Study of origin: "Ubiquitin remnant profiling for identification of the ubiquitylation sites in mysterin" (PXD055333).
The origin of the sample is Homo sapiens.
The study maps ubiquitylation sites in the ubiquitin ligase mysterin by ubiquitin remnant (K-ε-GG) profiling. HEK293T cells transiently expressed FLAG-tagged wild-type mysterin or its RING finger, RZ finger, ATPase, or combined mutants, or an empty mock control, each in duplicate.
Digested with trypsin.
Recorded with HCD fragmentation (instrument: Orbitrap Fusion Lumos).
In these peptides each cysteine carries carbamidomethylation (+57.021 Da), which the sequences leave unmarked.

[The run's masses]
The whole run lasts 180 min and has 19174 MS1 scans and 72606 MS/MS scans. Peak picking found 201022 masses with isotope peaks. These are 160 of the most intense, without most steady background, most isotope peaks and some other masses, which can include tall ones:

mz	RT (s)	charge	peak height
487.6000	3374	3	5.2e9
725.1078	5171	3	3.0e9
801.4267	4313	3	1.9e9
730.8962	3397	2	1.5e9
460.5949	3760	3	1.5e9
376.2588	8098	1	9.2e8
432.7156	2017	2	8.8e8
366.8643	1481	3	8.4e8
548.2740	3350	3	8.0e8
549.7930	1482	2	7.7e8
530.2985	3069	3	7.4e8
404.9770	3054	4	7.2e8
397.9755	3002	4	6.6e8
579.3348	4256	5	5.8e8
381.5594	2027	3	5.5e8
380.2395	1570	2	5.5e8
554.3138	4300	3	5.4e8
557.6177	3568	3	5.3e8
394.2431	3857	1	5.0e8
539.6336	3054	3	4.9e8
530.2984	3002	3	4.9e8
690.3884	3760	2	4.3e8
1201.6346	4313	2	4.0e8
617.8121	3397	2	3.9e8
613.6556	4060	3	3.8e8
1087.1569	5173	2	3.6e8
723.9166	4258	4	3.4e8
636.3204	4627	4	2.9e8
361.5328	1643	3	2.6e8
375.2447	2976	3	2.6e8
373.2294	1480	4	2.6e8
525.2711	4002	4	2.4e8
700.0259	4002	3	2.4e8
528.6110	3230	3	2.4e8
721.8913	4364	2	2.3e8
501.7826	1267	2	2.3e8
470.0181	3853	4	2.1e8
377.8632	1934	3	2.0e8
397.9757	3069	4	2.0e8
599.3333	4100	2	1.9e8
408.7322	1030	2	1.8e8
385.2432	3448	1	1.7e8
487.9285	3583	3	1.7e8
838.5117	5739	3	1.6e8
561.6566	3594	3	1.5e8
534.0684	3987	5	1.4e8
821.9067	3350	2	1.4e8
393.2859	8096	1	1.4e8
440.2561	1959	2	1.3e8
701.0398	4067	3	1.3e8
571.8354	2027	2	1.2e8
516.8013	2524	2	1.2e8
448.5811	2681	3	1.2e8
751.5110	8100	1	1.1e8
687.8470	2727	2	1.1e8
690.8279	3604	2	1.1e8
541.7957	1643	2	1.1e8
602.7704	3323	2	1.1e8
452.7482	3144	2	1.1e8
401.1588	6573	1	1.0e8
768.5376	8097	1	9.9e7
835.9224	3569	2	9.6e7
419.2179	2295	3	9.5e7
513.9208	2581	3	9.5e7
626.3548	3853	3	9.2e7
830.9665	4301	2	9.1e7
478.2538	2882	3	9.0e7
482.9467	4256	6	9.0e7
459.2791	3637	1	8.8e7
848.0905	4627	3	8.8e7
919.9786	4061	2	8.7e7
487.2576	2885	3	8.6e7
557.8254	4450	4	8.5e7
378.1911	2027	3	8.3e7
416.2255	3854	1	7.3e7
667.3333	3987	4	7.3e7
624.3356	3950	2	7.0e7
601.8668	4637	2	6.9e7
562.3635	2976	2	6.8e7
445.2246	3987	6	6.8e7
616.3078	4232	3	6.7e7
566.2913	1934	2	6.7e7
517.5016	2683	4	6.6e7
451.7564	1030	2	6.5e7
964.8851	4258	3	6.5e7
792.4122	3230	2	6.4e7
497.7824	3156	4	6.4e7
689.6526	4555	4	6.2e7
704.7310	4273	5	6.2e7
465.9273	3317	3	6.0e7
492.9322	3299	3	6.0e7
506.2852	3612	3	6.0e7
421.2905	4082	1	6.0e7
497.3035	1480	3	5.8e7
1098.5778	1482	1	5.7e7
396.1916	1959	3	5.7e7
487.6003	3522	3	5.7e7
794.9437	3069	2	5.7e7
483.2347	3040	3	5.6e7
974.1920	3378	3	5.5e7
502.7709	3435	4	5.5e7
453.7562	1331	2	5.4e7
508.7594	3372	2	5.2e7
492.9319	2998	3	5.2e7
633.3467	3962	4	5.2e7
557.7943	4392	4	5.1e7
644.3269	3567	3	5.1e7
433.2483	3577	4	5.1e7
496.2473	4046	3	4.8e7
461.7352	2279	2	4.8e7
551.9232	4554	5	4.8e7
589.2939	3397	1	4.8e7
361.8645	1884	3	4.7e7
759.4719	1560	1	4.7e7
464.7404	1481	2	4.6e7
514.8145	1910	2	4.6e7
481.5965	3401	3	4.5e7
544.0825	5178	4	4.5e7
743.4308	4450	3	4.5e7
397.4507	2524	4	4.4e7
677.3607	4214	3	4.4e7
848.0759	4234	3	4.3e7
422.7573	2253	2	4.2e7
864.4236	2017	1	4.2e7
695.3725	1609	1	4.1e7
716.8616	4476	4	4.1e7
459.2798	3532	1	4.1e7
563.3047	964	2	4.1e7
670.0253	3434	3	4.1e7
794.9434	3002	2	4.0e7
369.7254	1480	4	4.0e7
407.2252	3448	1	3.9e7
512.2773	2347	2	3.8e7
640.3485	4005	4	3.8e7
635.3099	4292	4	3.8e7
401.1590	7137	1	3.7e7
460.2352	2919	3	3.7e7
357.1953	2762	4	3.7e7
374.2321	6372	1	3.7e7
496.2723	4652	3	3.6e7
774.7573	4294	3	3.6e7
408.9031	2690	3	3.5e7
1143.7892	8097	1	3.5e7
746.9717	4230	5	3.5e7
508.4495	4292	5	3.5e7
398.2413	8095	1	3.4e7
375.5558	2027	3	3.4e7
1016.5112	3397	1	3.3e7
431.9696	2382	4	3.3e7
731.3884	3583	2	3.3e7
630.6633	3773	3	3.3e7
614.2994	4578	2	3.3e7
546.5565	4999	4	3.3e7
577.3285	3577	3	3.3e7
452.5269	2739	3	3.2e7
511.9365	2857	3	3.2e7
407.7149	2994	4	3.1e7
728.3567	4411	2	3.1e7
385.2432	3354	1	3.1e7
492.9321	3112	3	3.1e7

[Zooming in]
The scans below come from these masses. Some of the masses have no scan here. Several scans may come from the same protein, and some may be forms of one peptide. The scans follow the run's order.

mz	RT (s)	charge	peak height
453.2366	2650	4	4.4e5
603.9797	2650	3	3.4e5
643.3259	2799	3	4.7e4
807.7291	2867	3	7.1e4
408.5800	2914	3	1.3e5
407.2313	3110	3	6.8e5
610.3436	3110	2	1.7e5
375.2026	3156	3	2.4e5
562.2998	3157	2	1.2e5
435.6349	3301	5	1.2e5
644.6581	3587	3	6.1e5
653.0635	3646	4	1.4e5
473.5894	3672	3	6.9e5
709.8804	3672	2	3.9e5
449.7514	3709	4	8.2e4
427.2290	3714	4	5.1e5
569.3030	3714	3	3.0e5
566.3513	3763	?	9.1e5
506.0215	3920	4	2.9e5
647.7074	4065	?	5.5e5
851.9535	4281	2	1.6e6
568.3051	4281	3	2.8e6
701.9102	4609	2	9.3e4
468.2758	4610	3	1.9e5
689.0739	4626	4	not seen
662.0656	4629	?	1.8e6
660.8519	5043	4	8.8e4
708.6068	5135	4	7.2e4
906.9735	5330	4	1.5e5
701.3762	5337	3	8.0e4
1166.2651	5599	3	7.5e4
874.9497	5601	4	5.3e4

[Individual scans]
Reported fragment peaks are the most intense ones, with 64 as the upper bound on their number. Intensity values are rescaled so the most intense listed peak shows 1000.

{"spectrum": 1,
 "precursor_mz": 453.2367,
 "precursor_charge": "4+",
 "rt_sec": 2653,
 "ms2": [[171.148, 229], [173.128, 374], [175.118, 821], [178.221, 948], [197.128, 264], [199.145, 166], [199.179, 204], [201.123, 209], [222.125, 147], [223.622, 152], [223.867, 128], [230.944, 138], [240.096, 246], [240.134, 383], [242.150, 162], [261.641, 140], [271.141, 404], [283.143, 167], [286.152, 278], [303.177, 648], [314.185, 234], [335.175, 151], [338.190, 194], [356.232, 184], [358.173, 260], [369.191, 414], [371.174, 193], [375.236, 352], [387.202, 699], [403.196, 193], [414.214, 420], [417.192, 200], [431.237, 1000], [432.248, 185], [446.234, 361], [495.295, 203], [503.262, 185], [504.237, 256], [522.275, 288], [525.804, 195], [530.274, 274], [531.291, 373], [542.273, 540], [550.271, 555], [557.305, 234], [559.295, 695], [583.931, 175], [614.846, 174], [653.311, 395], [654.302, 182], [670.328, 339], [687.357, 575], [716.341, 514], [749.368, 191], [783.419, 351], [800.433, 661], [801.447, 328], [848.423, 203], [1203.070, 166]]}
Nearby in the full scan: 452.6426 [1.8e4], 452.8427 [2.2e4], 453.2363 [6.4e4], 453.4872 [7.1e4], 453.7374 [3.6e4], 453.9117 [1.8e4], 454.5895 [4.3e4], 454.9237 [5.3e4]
Marked peaks: 175.118 [y1]; 240.134 [b2-H2O]; 242.150 [internal LQ]; 286.152 [y2-NH3]; 303.177 [y2]; 387.202 [b3-H2O]; 414.214 [y3-NH3]; 431.237 [y3]; 503.262 [b11+++]; 542.273 [y4-NH3]; 550.271 [b4-H2O]; 557.305 [y8++]; 559.295 [y4]; 670.328 [y5-NH3]; 687.357 [y5]; 783.419 [y6-NH3]; 800.433 [y6]
Sequence: EKFYEAK[GG]LQQQQR, 0.99
Protein: Pericentriolar material 1 protein (PCM1, Q15154)

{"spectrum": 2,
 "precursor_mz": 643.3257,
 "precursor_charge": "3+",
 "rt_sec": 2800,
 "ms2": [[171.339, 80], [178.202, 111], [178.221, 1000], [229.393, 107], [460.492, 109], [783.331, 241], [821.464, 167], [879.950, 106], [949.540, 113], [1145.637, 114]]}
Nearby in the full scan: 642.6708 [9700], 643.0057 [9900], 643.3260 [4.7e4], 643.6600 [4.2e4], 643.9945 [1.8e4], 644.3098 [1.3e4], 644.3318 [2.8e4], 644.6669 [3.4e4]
Marked peaks: 783.331 [b7]; 821.464 [y6]; 949.540 [y7]; 1145.637 [y9]
Sequence: HSAQTEEPVQAK[GG]VFSR, 0.60; else none of these, 0.40
Protein: Pericentriolar material 1 protein (PCM1, Q15154), if the peptide is right

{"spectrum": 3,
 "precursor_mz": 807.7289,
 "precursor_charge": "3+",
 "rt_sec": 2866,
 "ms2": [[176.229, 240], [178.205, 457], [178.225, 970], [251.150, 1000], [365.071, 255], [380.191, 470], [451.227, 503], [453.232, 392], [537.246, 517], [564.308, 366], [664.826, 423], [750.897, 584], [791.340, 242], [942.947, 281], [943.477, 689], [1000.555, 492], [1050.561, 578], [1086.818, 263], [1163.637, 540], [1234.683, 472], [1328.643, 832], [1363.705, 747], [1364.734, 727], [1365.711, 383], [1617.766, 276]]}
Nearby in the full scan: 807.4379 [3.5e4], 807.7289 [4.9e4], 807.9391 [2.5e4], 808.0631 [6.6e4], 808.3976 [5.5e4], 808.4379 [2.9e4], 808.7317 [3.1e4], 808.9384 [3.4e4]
Marked peaks: 453.232 [b7++]; 537.246 [b3]; 664.826 [y12++]; 1328.643 [y12]; 1617.766 [y15]
Sequence: K[GG]YMPAVTSTPTVNQHETSTSK, 0.60; else none of these, 0.40
Protein: Pericentriolar material 1 protein (PCM1, Q15154), if the peptide is right

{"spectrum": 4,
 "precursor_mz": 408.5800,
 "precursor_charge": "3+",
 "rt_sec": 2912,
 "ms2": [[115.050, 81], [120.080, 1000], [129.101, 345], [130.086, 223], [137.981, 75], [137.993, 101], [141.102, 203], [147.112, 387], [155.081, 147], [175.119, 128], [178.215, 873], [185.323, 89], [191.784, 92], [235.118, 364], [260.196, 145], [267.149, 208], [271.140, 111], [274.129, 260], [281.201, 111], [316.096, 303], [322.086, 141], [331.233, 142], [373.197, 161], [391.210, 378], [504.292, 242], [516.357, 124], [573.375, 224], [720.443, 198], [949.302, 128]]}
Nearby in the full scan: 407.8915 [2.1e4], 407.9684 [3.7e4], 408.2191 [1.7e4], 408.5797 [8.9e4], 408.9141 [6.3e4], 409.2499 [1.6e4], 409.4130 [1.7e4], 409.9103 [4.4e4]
Marked peaks: 120.080 [imm F]; 129.101 [y1-H2O]; 130.086 [y1-NH3]; 147.112 [y1]; 155.081 [internal PG]; 235.118 [b2]; 260.196 [y2]; 274.129 [b3-H2O]; 331.233 [y3]; 373.197 [b4-H2O]; 391.210 [b4]; 504.292 [b5]; 573.375 [y4]; 720.443 [y5]
Sequence: HPGVIFK[GG]ALK, 0.99
Protein: Zinc finger FYVE domain-containing protein 1 (ZFYVE1, Q9HBF4)

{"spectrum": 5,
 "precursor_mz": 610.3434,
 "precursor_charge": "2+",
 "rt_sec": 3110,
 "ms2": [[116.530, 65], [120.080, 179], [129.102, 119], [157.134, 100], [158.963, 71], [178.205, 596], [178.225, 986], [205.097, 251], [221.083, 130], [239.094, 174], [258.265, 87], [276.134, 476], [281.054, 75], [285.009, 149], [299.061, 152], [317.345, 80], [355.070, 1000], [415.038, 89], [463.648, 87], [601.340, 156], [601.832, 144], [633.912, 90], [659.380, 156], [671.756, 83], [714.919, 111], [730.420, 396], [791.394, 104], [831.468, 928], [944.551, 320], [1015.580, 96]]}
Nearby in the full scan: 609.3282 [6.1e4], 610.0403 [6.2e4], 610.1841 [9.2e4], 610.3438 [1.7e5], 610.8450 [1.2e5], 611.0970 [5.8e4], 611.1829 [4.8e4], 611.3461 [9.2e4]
Marked peaks: 120.080 [imm F]; 205.097 [b2]; 276.134 [b3]; 601.340 [p-H2O++]; 601.832 [p-NH3++]; 659.380 [y4]; 730.420 [y5]; 831.468 [y6]; 944.551 [y7]; 1015.580 [y8]
Sequence: FGALTAEK[GG]LR, 0.99
Protein: Acyl-protein thioesterase 2 (LYPLA2, O95372)

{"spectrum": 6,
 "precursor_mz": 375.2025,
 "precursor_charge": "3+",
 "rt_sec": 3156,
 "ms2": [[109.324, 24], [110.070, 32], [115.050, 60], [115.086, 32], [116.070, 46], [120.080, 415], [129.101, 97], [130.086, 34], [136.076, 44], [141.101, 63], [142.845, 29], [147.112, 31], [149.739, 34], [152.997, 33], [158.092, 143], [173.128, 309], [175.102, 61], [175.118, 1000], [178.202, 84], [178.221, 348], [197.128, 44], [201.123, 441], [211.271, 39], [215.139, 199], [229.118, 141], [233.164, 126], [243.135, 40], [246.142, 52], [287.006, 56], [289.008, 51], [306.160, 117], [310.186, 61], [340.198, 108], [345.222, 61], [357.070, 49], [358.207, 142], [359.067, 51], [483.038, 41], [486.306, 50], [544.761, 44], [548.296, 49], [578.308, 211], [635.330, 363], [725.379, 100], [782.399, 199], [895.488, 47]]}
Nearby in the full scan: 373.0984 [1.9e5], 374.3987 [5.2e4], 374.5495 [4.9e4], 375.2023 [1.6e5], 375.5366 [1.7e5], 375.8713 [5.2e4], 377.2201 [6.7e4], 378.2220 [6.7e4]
Marked peaks: 120.080 [imm F]; 158.092 [y1-NH3]; 175.118 [y1]; 201.123 [a2]; 215.139 [internal EL-CO]; 229.118 [b2]; 243.135 [internal EL]; 306.160 [y2]; 548.296 [y3]; 635.330 [y4]; 782.399 [y5]; 895.488 [y6]
Sequence: VELFSK[GG]MR, 0.99
Protein: Pericentriolar material 1 protein (PCM1, Q15154)

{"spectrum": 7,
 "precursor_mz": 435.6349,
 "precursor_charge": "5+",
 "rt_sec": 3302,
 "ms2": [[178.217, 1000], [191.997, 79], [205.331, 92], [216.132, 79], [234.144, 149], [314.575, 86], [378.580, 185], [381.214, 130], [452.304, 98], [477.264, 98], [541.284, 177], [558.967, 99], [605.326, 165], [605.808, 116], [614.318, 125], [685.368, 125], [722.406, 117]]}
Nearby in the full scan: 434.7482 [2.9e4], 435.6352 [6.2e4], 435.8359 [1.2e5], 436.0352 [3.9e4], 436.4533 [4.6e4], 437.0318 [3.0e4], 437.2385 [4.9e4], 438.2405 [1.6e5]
Marked peaks: 216.132 [y2-H2O]; 234.144 [y2]; 381.214 [y3]; 541.284 [b10++]; 605.326 [y5-H2O]; 605.808 [b11++]; 722.406 [y6]
Sequence: KPSASERLPDEK[GG]VELFSK, 0.85; else none of these, 0.15
Protein: Pericentriolar material 1 protein (PCM1, Q15154)

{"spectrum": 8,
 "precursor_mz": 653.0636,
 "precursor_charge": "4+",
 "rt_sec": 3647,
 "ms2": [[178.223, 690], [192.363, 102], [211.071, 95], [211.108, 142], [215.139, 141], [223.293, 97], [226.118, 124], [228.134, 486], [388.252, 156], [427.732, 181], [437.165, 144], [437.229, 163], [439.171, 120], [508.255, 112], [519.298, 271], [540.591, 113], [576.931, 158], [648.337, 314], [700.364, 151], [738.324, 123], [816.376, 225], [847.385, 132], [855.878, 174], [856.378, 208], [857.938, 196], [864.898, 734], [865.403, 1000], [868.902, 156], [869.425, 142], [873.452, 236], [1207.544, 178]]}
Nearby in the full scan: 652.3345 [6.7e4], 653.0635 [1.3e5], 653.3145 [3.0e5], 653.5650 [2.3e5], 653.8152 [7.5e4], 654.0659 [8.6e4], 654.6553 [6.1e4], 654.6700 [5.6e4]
Marked peaks: 211.108 [b2-NH3]; 226.118 [internal PQ]; 228.134 [b2]; 388.252 [y4]; 437.229 [y8++]; 519.298 [y5]; 576.931 [y16+++]; 648.337 [y6]; 738.324 [y13++]; 816.376 [y15++]; 855.878 [y16-H2O++]; 856.378 [y16-NH3++]; 864.898 [y16++]; 865.403 [y16++ isotope]; 868.902 [b14++]; 873.452 [y8]; 1207.544 [y11]
Sequence: VQFK[GG]TYPGVMHSSCPQEMAAVK, 0.90
Protein: Acyl-protein thioesterase 2 (LYPLA2, O95372)

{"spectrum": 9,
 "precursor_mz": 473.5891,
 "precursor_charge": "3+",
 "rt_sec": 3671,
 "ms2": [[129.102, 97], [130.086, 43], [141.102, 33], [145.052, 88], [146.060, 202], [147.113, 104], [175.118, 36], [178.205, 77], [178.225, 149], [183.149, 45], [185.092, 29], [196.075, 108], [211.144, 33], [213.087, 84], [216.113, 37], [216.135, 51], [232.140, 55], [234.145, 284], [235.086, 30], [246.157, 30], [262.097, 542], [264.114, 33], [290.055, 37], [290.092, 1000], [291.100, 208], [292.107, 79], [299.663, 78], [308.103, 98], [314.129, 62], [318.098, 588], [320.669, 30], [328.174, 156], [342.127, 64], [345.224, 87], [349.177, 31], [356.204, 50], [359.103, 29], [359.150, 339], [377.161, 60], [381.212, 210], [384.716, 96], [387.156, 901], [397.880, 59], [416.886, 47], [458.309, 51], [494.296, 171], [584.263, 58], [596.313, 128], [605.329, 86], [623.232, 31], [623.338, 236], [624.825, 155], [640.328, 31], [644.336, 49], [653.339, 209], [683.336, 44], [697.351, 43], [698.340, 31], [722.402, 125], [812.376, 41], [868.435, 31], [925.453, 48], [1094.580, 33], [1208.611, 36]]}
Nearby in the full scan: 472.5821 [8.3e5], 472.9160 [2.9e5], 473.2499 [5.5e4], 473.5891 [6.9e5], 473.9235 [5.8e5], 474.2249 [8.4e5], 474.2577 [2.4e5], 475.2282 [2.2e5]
Compared with scan 7, the neutral mass is about 755.39 Da lighter. Shared peaks include that scan's y2, y3 and y6.
Marked peaks: 129.102 [y1-H2O]; 130.086 [y1-NH3]; 147.113 [y1]; 183.149 [a2]; 211.144 [b2]; 216.135 [y2-H2O]; 234.145 [y2]; 342.127 [internal PDE]; 349.177 [b5++]; 381.212 [y3]; 494.296 [y4]; 584.263 [internal PDEK[GG]]; 605.329 [y5-H2O]; 623.338 [y5]; 644.336 [y10-H2O++]; 653.339 [y10++]; 683.336 [internal PDEK[GG]V]; 697.351 [b5]; 722.402 [y6]; 812.376 [internal PDEK[GG]VE]; 925.453 [b7]; 1208.611 [y9]
Sequence: LPDEK[GG]VELFSK, 0.99
Protein: Pericentriolar material 1 protein (PCM1, Q15154)

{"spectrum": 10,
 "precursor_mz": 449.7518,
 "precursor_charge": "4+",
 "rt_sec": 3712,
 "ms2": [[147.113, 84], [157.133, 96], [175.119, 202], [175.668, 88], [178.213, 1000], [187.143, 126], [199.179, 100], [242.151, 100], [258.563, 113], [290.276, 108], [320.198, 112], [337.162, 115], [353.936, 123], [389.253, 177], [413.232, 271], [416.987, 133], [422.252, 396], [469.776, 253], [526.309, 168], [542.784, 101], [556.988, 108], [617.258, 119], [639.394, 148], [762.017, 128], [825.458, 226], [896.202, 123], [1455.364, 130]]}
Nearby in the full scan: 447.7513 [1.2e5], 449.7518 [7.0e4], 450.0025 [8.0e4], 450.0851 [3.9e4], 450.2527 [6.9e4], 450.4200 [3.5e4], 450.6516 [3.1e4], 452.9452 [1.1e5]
Marked peaks: 175.119 [y1]; 320.198 [y5++]; 389.253 [y3]; 413.232 [y7++]; 469.776 [y8++]; 526.309 [y4]; 639.394 [y5]; 825.458 [y7]
Sequence: QK[GG]MDKLLGELHTLR, 0.50; else QKMDK[GG]LLGELHTLR, 0.40
The peaks do not settle the modification site.
Protein: Pericentriolar material 1 protein (PCM1, Q15154)

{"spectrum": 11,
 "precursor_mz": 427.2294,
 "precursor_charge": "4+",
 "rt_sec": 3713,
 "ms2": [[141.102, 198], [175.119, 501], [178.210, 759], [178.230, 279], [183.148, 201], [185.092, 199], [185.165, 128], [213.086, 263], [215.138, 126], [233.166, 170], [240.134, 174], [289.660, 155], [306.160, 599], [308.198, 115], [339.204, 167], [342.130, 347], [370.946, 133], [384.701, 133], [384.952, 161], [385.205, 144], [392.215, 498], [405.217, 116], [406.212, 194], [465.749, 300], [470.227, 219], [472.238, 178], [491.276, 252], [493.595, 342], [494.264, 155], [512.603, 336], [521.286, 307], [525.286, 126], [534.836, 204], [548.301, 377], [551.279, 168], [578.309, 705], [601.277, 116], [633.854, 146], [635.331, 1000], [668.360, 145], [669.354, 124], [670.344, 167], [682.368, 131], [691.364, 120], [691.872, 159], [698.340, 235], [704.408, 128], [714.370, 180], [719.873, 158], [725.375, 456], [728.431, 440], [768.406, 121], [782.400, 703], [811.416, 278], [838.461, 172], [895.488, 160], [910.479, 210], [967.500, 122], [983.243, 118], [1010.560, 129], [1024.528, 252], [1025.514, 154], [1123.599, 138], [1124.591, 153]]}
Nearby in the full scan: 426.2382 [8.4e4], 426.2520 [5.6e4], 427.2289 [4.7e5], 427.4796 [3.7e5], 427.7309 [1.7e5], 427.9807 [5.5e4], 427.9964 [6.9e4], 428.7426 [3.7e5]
Relative to scan 6, this peptide measures about 582.30 Da heavier. Shared peaks include that scan's y1, y2, y3, y4, y5 and y6. Shifted by that mass: scan 6's b2 to 811.416 (b7 here).
Marked peaks: 175.119 [y1]; 183.148 [a2]; 306.160 [y2]; 342.130 [internal PDE]; 406.212 [b7++]; 470.227 [internal PDEK]; 548.301 [y3]; 635.331 [y4]; 682.368 [b6]; 691.872 [b11-H2O++]; 698.340 [internal PDEKVE]; 782.400 [y5]; 811.416 [b7]; 895.488 [y6]; 1024.528 [y7]; 1123.599 [y8]
Sequence: LPDEKVELFSK[GG]MR, 0.99
Protein: Pericentriolar material 1 protein (PCM1, Q15154)

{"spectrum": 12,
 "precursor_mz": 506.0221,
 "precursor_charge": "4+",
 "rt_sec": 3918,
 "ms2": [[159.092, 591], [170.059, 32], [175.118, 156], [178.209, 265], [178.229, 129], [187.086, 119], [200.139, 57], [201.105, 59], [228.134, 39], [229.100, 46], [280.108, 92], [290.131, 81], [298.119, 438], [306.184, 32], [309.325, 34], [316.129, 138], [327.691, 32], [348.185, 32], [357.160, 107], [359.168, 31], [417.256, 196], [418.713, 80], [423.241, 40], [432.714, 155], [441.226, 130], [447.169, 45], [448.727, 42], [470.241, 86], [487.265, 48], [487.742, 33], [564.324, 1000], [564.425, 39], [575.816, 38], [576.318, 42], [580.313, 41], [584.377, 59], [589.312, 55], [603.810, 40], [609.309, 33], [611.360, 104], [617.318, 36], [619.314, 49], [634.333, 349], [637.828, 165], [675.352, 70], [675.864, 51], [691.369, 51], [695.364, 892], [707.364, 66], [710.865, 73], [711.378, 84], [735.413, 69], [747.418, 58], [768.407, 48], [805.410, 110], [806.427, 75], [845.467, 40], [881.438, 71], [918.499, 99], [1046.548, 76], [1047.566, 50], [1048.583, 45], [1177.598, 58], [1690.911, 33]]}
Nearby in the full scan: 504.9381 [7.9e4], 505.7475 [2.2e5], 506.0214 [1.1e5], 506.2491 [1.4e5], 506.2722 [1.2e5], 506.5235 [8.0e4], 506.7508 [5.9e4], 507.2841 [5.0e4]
Marked peaks: 348.185 [y2]; 470.241 [b4-NH3]; 487.265 [b4]; 634.333 [b5]; 637.828 [y10++]; 691.369 [y5]; 707.364 [b12-H2O++]; 747.418 [b6]; 805.410 [y6]; 918.499 [y7]; 1046.548 [y8]; 1177.598 [y9]
Sequence: KPFNFLPMQINTNKSK[GG], 0.70; else KPFNFLPMQINTNK[GG]SK, 0.30
The peaks do not settle the modification site.
Protein: Pericentriolar material 1 protein (PCM1, Q15154)

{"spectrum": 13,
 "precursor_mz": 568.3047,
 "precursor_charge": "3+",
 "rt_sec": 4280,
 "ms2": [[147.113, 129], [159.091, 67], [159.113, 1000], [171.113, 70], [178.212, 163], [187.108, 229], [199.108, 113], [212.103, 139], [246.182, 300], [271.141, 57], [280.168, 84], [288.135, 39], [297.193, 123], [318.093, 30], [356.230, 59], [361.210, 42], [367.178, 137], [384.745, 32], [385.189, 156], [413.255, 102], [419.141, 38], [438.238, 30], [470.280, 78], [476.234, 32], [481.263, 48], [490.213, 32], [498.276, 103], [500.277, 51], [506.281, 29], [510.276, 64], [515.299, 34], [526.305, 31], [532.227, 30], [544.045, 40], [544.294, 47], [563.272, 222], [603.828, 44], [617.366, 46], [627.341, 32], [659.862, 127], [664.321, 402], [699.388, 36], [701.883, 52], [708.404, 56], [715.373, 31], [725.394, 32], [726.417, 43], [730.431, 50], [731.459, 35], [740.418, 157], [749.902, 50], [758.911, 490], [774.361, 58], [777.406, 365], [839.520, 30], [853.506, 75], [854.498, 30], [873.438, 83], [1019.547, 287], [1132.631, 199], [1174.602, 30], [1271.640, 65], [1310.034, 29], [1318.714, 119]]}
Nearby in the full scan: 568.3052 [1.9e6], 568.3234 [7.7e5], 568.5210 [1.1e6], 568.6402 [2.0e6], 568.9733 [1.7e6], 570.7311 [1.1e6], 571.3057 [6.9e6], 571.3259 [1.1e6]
Marked peaks: 147.113 [y1]; 159.091 [imm W]; 159.113 [a2]; 171.113 [internal PT-CO]; 187.108 [b2]; 199.108 [internal PT]; 246.182 [y2]; 288.135 [internal TW]; 356.230 [internal LK[GG]]; 361.210 [y3]; 367.178 [internal PTW-H2O]; 385.189 [internal PTW]; 498.276 [internal PTWL]; 510.276 [y8++]; 563.272 [y5]; 659.862 [y10++]; 664.321 [y6]; 740.418 [internal PTWLK[GG]]; 749.902 [y12-H2O++]; 758.911 [y12++]; 777.406 [y7]; 853.506 [internal PTWLK[GG]L]; 1019.547 [y8]; 1132.631 [y9]; 1318.714 [y10]
Sequence: SVPTWLK[GG]LTSDDVK, 0.99
Protein: Small ribosomal subunit protein uS15 (RPS13, P62277)

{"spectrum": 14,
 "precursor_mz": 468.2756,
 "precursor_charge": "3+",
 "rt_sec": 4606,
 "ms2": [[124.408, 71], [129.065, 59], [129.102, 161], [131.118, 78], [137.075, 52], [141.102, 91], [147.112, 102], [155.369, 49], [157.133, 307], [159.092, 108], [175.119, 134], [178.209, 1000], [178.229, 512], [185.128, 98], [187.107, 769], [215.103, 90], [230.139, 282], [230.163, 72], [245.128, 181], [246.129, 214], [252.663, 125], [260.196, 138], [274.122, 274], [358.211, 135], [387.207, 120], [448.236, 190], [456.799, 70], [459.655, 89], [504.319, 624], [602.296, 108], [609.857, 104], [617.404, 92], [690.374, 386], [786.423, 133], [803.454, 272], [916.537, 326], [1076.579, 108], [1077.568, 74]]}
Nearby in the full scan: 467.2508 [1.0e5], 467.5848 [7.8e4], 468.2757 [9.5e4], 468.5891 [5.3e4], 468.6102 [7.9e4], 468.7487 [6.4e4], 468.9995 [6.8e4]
Marked peaks: 129.102 [y1-H2O]; 147.112 [y1]; 157.133 [a2]; 185.128 [b2]; 252.663 [y4++]; 260.196 [y2]; 358.211 [internal IPF]; 504.319 [y4]; 602.296 [internal MK[GG]EV]; 609.857 [y9++]; 617.404 [y5]; 786.423 [b6]
Sequence: AIMK[GG]EVIPFLK, 0.99
Protein: Pericentriolar material 1 protein (PCM1, Q15154)

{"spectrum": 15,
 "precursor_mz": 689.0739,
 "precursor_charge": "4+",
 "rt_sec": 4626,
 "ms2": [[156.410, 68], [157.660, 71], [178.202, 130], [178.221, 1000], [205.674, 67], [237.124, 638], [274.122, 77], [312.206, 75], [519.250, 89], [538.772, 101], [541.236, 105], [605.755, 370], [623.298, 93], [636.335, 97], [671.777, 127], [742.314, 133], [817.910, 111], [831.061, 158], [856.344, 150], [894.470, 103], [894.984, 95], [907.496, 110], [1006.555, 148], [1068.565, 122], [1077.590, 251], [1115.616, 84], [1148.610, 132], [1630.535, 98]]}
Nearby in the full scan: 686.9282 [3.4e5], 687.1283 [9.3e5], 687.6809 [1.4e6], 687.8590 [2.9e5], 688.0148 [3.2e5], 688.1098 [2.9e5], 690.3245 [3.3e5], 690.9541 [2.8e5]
Marked peaks: 237.124 [a2]; 274.122 [internal MAA]; 907.496 [y6]; 1006.555 [y7]; 1077.590 [y8]; 1148.610 [y9]
Sequence: TYPGVMHSSCPQEMAAVK[GG]EFLEK, 0.55; else none of these, 0.45
Protein: Acyl-protein thioesterase 2 (LYPLA2, O95372), if the peptide is right

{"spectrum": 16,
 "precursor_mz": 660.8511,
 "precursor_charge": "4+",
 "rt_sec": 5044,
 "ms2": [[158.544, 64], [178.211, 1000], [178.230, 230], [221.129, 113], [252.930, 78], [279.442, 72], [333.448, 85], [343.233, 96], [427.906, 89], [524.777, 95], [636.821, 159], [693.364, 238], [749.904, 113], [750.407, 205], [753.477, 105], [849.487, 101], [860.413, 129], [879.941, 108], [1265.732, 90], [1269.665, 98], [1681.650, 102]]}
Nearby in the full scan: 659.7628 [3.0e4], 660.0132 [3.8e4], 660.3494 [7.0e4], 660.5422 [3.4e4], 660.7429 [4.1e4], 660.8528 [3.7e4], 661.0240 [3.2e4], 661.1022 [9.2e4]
Marked peaks: 636.821 [b10++]; 693.364 [b11++]; 749.904 [b12++]; 750.407 [b12++ isotope]; 753.477 [y6]; 879.941 [b14++]
Sequence: GK[GG]VLHEEHVELLMEEFAFLKK, 0.90
Protein: Biliverdin reductase A (BLVRA, P53004)

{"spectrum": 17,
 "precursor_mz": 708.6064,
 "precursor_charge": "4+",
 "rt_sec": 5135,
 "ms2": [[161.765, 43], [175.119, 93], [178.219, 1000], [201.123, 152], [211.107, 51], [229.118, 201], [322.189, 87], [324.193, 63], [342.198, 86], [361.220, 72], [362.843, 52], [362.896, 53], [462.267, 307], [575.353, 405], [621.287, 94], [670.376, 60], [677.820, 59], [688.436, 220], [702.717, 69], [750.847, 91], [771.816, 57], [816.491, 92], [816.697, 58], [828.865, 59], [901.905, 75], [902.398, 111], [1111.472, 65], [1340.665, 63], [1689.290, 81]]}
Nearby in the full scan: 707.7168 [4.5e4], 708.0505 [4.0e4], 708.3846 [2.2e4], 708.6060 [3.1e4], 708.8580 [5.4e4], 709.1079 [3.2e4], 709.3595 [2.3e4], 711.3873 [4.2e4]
Marked peaks: 175.119 [y1]; 201.123 [a2]; 211.107 [b2-H2O]; 229.118 [b2]; 324.193 [b3-H2O]; 342.198 [b3]; 361.220 [y3]; 462.267 [y4]; 575.353 [y5]; 688.436 [y6]; 816.491 [y7]
Sequence: EVIPFLK[GG]EHMDEVCSSQLLTSVR, 0.90
Protein: Pericentriolar material 1 protein (PCM1, Q15154)

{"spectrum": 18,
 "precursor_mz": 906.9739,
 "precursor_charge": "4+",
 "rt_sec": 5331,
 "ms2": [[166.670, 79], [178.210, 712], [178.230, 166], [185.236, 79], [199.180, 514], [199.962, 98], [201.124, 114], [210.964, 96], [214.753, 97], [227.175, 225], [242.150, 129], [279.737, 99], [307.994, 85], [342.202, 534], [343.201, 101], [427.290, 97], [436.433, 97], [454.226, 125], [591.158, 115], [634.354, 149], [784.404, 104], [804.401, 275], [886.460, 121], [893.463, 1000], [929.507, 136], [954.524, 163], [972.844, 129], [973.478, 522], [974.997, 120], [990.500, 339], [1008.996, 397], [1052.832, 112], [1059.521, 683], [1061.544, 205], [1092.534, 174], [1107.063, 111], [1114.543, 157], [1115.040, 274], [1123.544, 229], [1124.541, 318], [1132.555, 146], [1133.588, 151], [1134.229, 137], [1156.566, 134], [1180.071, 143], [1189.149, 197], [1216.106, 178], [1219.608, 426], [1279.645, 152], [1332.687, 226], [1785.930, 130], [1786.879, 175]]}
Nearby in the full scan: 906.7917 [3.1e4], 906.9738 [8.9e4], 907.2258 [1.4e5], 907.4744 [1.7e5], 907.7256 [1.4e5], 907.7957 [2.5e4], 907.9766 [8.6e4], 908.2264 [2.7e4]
Marked peaks: 199.180 [a2]; 201.124 [internal LS]; 227.175 [b2]; 242.150 [internal IQ]; 342.202 [b3]; 454.226 [internal PDLQ]; 804.401 [y7]; 886.460 [y8-NH3]; 893.463 [y17++]; 954.524 [b7]; 973.478 [y18++]; 990.500 [y9]; 1008.996 [y19++]; 1059.521 [y20++]; 1061.544 [y10]; 1114.543 [y21-H2O++]; 1115.040 [y21-NH3++]; 1123.544 [y21++]; 1133.588 [y30+++]; 1180.071 [y22++]; 1219.608 [y12]; 1279.645 [y24++]; 1332.687 [y13]; 1785.930 [y17]
Sequence: LIDIQEK[GG]IQALQTACPDLQLSAASVGNCPTKK, 0.90
Protein: Pericentriolar material 1 protein (PCM1, Q15154)

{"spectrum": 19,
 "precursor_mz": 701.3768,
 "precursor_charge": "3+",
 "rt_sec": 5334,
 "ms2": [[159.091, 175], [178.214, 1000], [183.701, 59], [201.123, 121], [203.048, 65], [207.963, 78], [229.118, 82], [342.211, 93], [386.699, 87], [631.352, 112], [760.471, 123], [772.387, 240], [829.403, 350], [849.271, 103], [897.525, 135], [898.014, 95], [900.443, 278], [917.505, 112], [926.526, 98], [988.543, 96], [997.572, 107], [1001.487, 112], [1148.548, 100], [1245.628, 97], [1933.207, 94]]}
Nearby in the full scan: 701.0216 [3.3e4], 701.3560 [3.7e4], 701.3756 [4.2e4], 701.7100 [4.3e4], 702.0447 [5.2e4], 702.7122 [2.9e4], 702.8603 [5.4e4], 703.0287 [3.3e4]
Marked peaks: 201.123 [a2]; 229.118 [b2]; 386.699 [y6++]; 772.387 [y6]; 829.403 [y7]; 900.443 [y8]; 1001.487 [y9]; 1148.548 [y10]
Sequence: DLLK[GG]GSLLFTAGPLEEER, 0.90
Protein: Biliverdin reductase A (BLVRA, P53004)

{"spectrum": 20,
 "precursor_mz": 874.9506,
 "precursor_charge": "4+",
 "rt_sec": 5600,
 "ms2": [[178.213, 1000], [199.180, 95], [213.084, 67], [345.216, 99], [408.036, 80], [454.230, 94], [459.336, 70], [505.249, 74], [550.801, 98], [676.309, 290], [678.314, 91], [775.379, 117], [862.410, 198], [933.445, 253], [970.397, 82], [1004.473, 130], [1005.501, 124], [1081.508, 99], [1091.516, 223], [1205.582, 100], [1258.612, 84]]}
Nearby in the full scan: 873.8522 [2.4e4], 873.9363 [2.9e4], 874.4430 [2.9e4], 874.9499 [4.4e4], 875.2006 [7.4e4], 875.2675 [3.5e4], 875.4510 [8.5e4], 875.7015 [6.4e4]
Relative to scan 18, this peptide measures about 128.09 Da lighter. Shifted by that mass: scan 18's y7 to 676.309 (y6 here), y9 to 862.410 (y8 here), y10 to 933.445 (y9 here), y12 to 1091.516 (y11 here).
Marked peaks: 199.180 [a2]; 345.216 [y3]; 454.230 [internal PDLQ]; 505.249 [y4]; 676.309 [y6]; 775.379 [y7]; 862.410 [y8]; 933.445 [y9]; 1091.516 [y11]
Sequence: LIDIQEK[GG]IQALQTACPDLQLSAASVGNCPTK, 0.90
Protein: Pericentriolar material 1 protein (PCM1, Q15154)

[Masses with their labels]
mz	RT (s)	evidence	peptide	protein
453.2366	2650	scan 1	EKFYEAK[GG]LQQQQR	PCM1
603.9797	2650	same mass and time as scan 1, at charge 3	EKFYEAK[GG]LQQQQR	PCM1
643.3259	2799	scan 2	HSAQTEEPVQAK[GG]VFSR (uncertain)	PCM1, if the peptide is right
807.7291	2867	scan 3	K[GG]YMPAVTSTPTVNQHETSTSK (uncertain)	PCM1, if the peptide is right
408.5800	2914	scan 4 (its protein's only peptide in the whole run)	HPGVIFK[GG]ALK	ZFYVE1 (rests on one peptide)
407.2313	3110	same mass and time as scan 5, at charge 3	FGALTAEK[GG]LR	LYPLA2
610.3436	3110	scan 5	FGALTAEK[GG]LR	LYPLA2
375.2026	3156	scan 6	VELFSK[GG]MR	PCM1
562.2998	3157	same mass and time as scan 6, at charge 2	VELFSK[GG]MR	PCM1
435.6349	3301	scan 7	KPSASERLPDEK[GG]VELFSK	PCM1
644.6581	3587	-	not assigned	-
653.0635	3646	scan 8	VQFK[GG]TYPGVMHSSCPQEMAAVK	LYPLA2
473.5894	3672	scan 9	LPDEK[GG]VELFSK	PCM1
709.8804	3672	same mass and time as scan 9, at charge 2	LPDEK[GG]VELFSK	PCM1
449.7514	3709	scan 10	QK[GG]MDKLLGELHTLR (site uncertain)	PCM1
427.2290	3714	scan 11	LPDEKVELFSK[GG]MR	PCM1
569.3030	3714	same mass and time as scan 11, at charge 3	LPDEKVELFSK[GG]MR	PCM1
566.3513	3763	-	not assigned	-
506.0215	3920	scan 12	KPFNFLPMQINTNKSK[GG] (site uncertain)	PCM1
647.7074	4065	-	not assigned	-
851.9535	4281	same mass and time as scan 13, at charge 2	SVPTWLK[GG]LTSDDVK	RPS13
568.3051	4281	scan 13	SVPTWLK[GG]LTSDDVK	RPS13
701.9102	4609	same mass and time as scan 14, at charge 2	AIMK[GG]EVIPFLK	PCM1
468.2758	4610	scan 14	AIMK[GG]EVIPFLK	PCM1
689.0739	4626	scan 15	TYPGVMHSSCPQEMAAVK[GG]EFLEK (uncertain)	LYPLA2, if the peptide is right
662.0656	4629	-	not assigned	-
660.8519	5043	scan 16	GK[GG]VLHEEHVELLMEEFAFLKK	BLVRA
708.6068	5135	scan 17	EVIPFLK[GG]EHMDEVCSSQLLTSVR	PCM1
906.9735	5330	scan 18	LIDIQEK[GG]IQALQTACPDLQLSAASVGNCPTKK	PCM1
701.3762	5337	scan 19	DLLK[GG]GSLLFTAGPLEEER	BLVRA
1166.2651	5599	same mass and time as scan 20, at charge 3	LIDIQEK[GG]IQALQTACPDLQLSAASVGNCPTK	PCM1
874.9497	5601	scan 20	LIDIQEK[GG]IQALQTACPDLQLSAASVGNCPTK	PCM1

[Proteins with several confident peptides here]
- Scans 1, 6, 7, 9, 10, 11, 12, 14, 17, 18 and 20: 11 peptides of Pericentriolar material 1 protein (PCM1, Q15154). These scans cover residues 139-154, 382-401, 408-421, 732-744, 756-787 and 1599-1625 of its 2024 residues. Scans 2 and 3 may belong here too.
- Scans 5 and 8: 2 peptides of Acyl-protein thioesterase 2 (LYPLA2, O95372). These scans cover residues 183-192 and 200-221 of its 231 residues. Scan 15 may belong here too.
- Scans 16 and 19: 2 peptides of Biliverdin reductase A (BLVRA, P53004). These scans cover residues 118-138 and 144-161 of its 296 residues.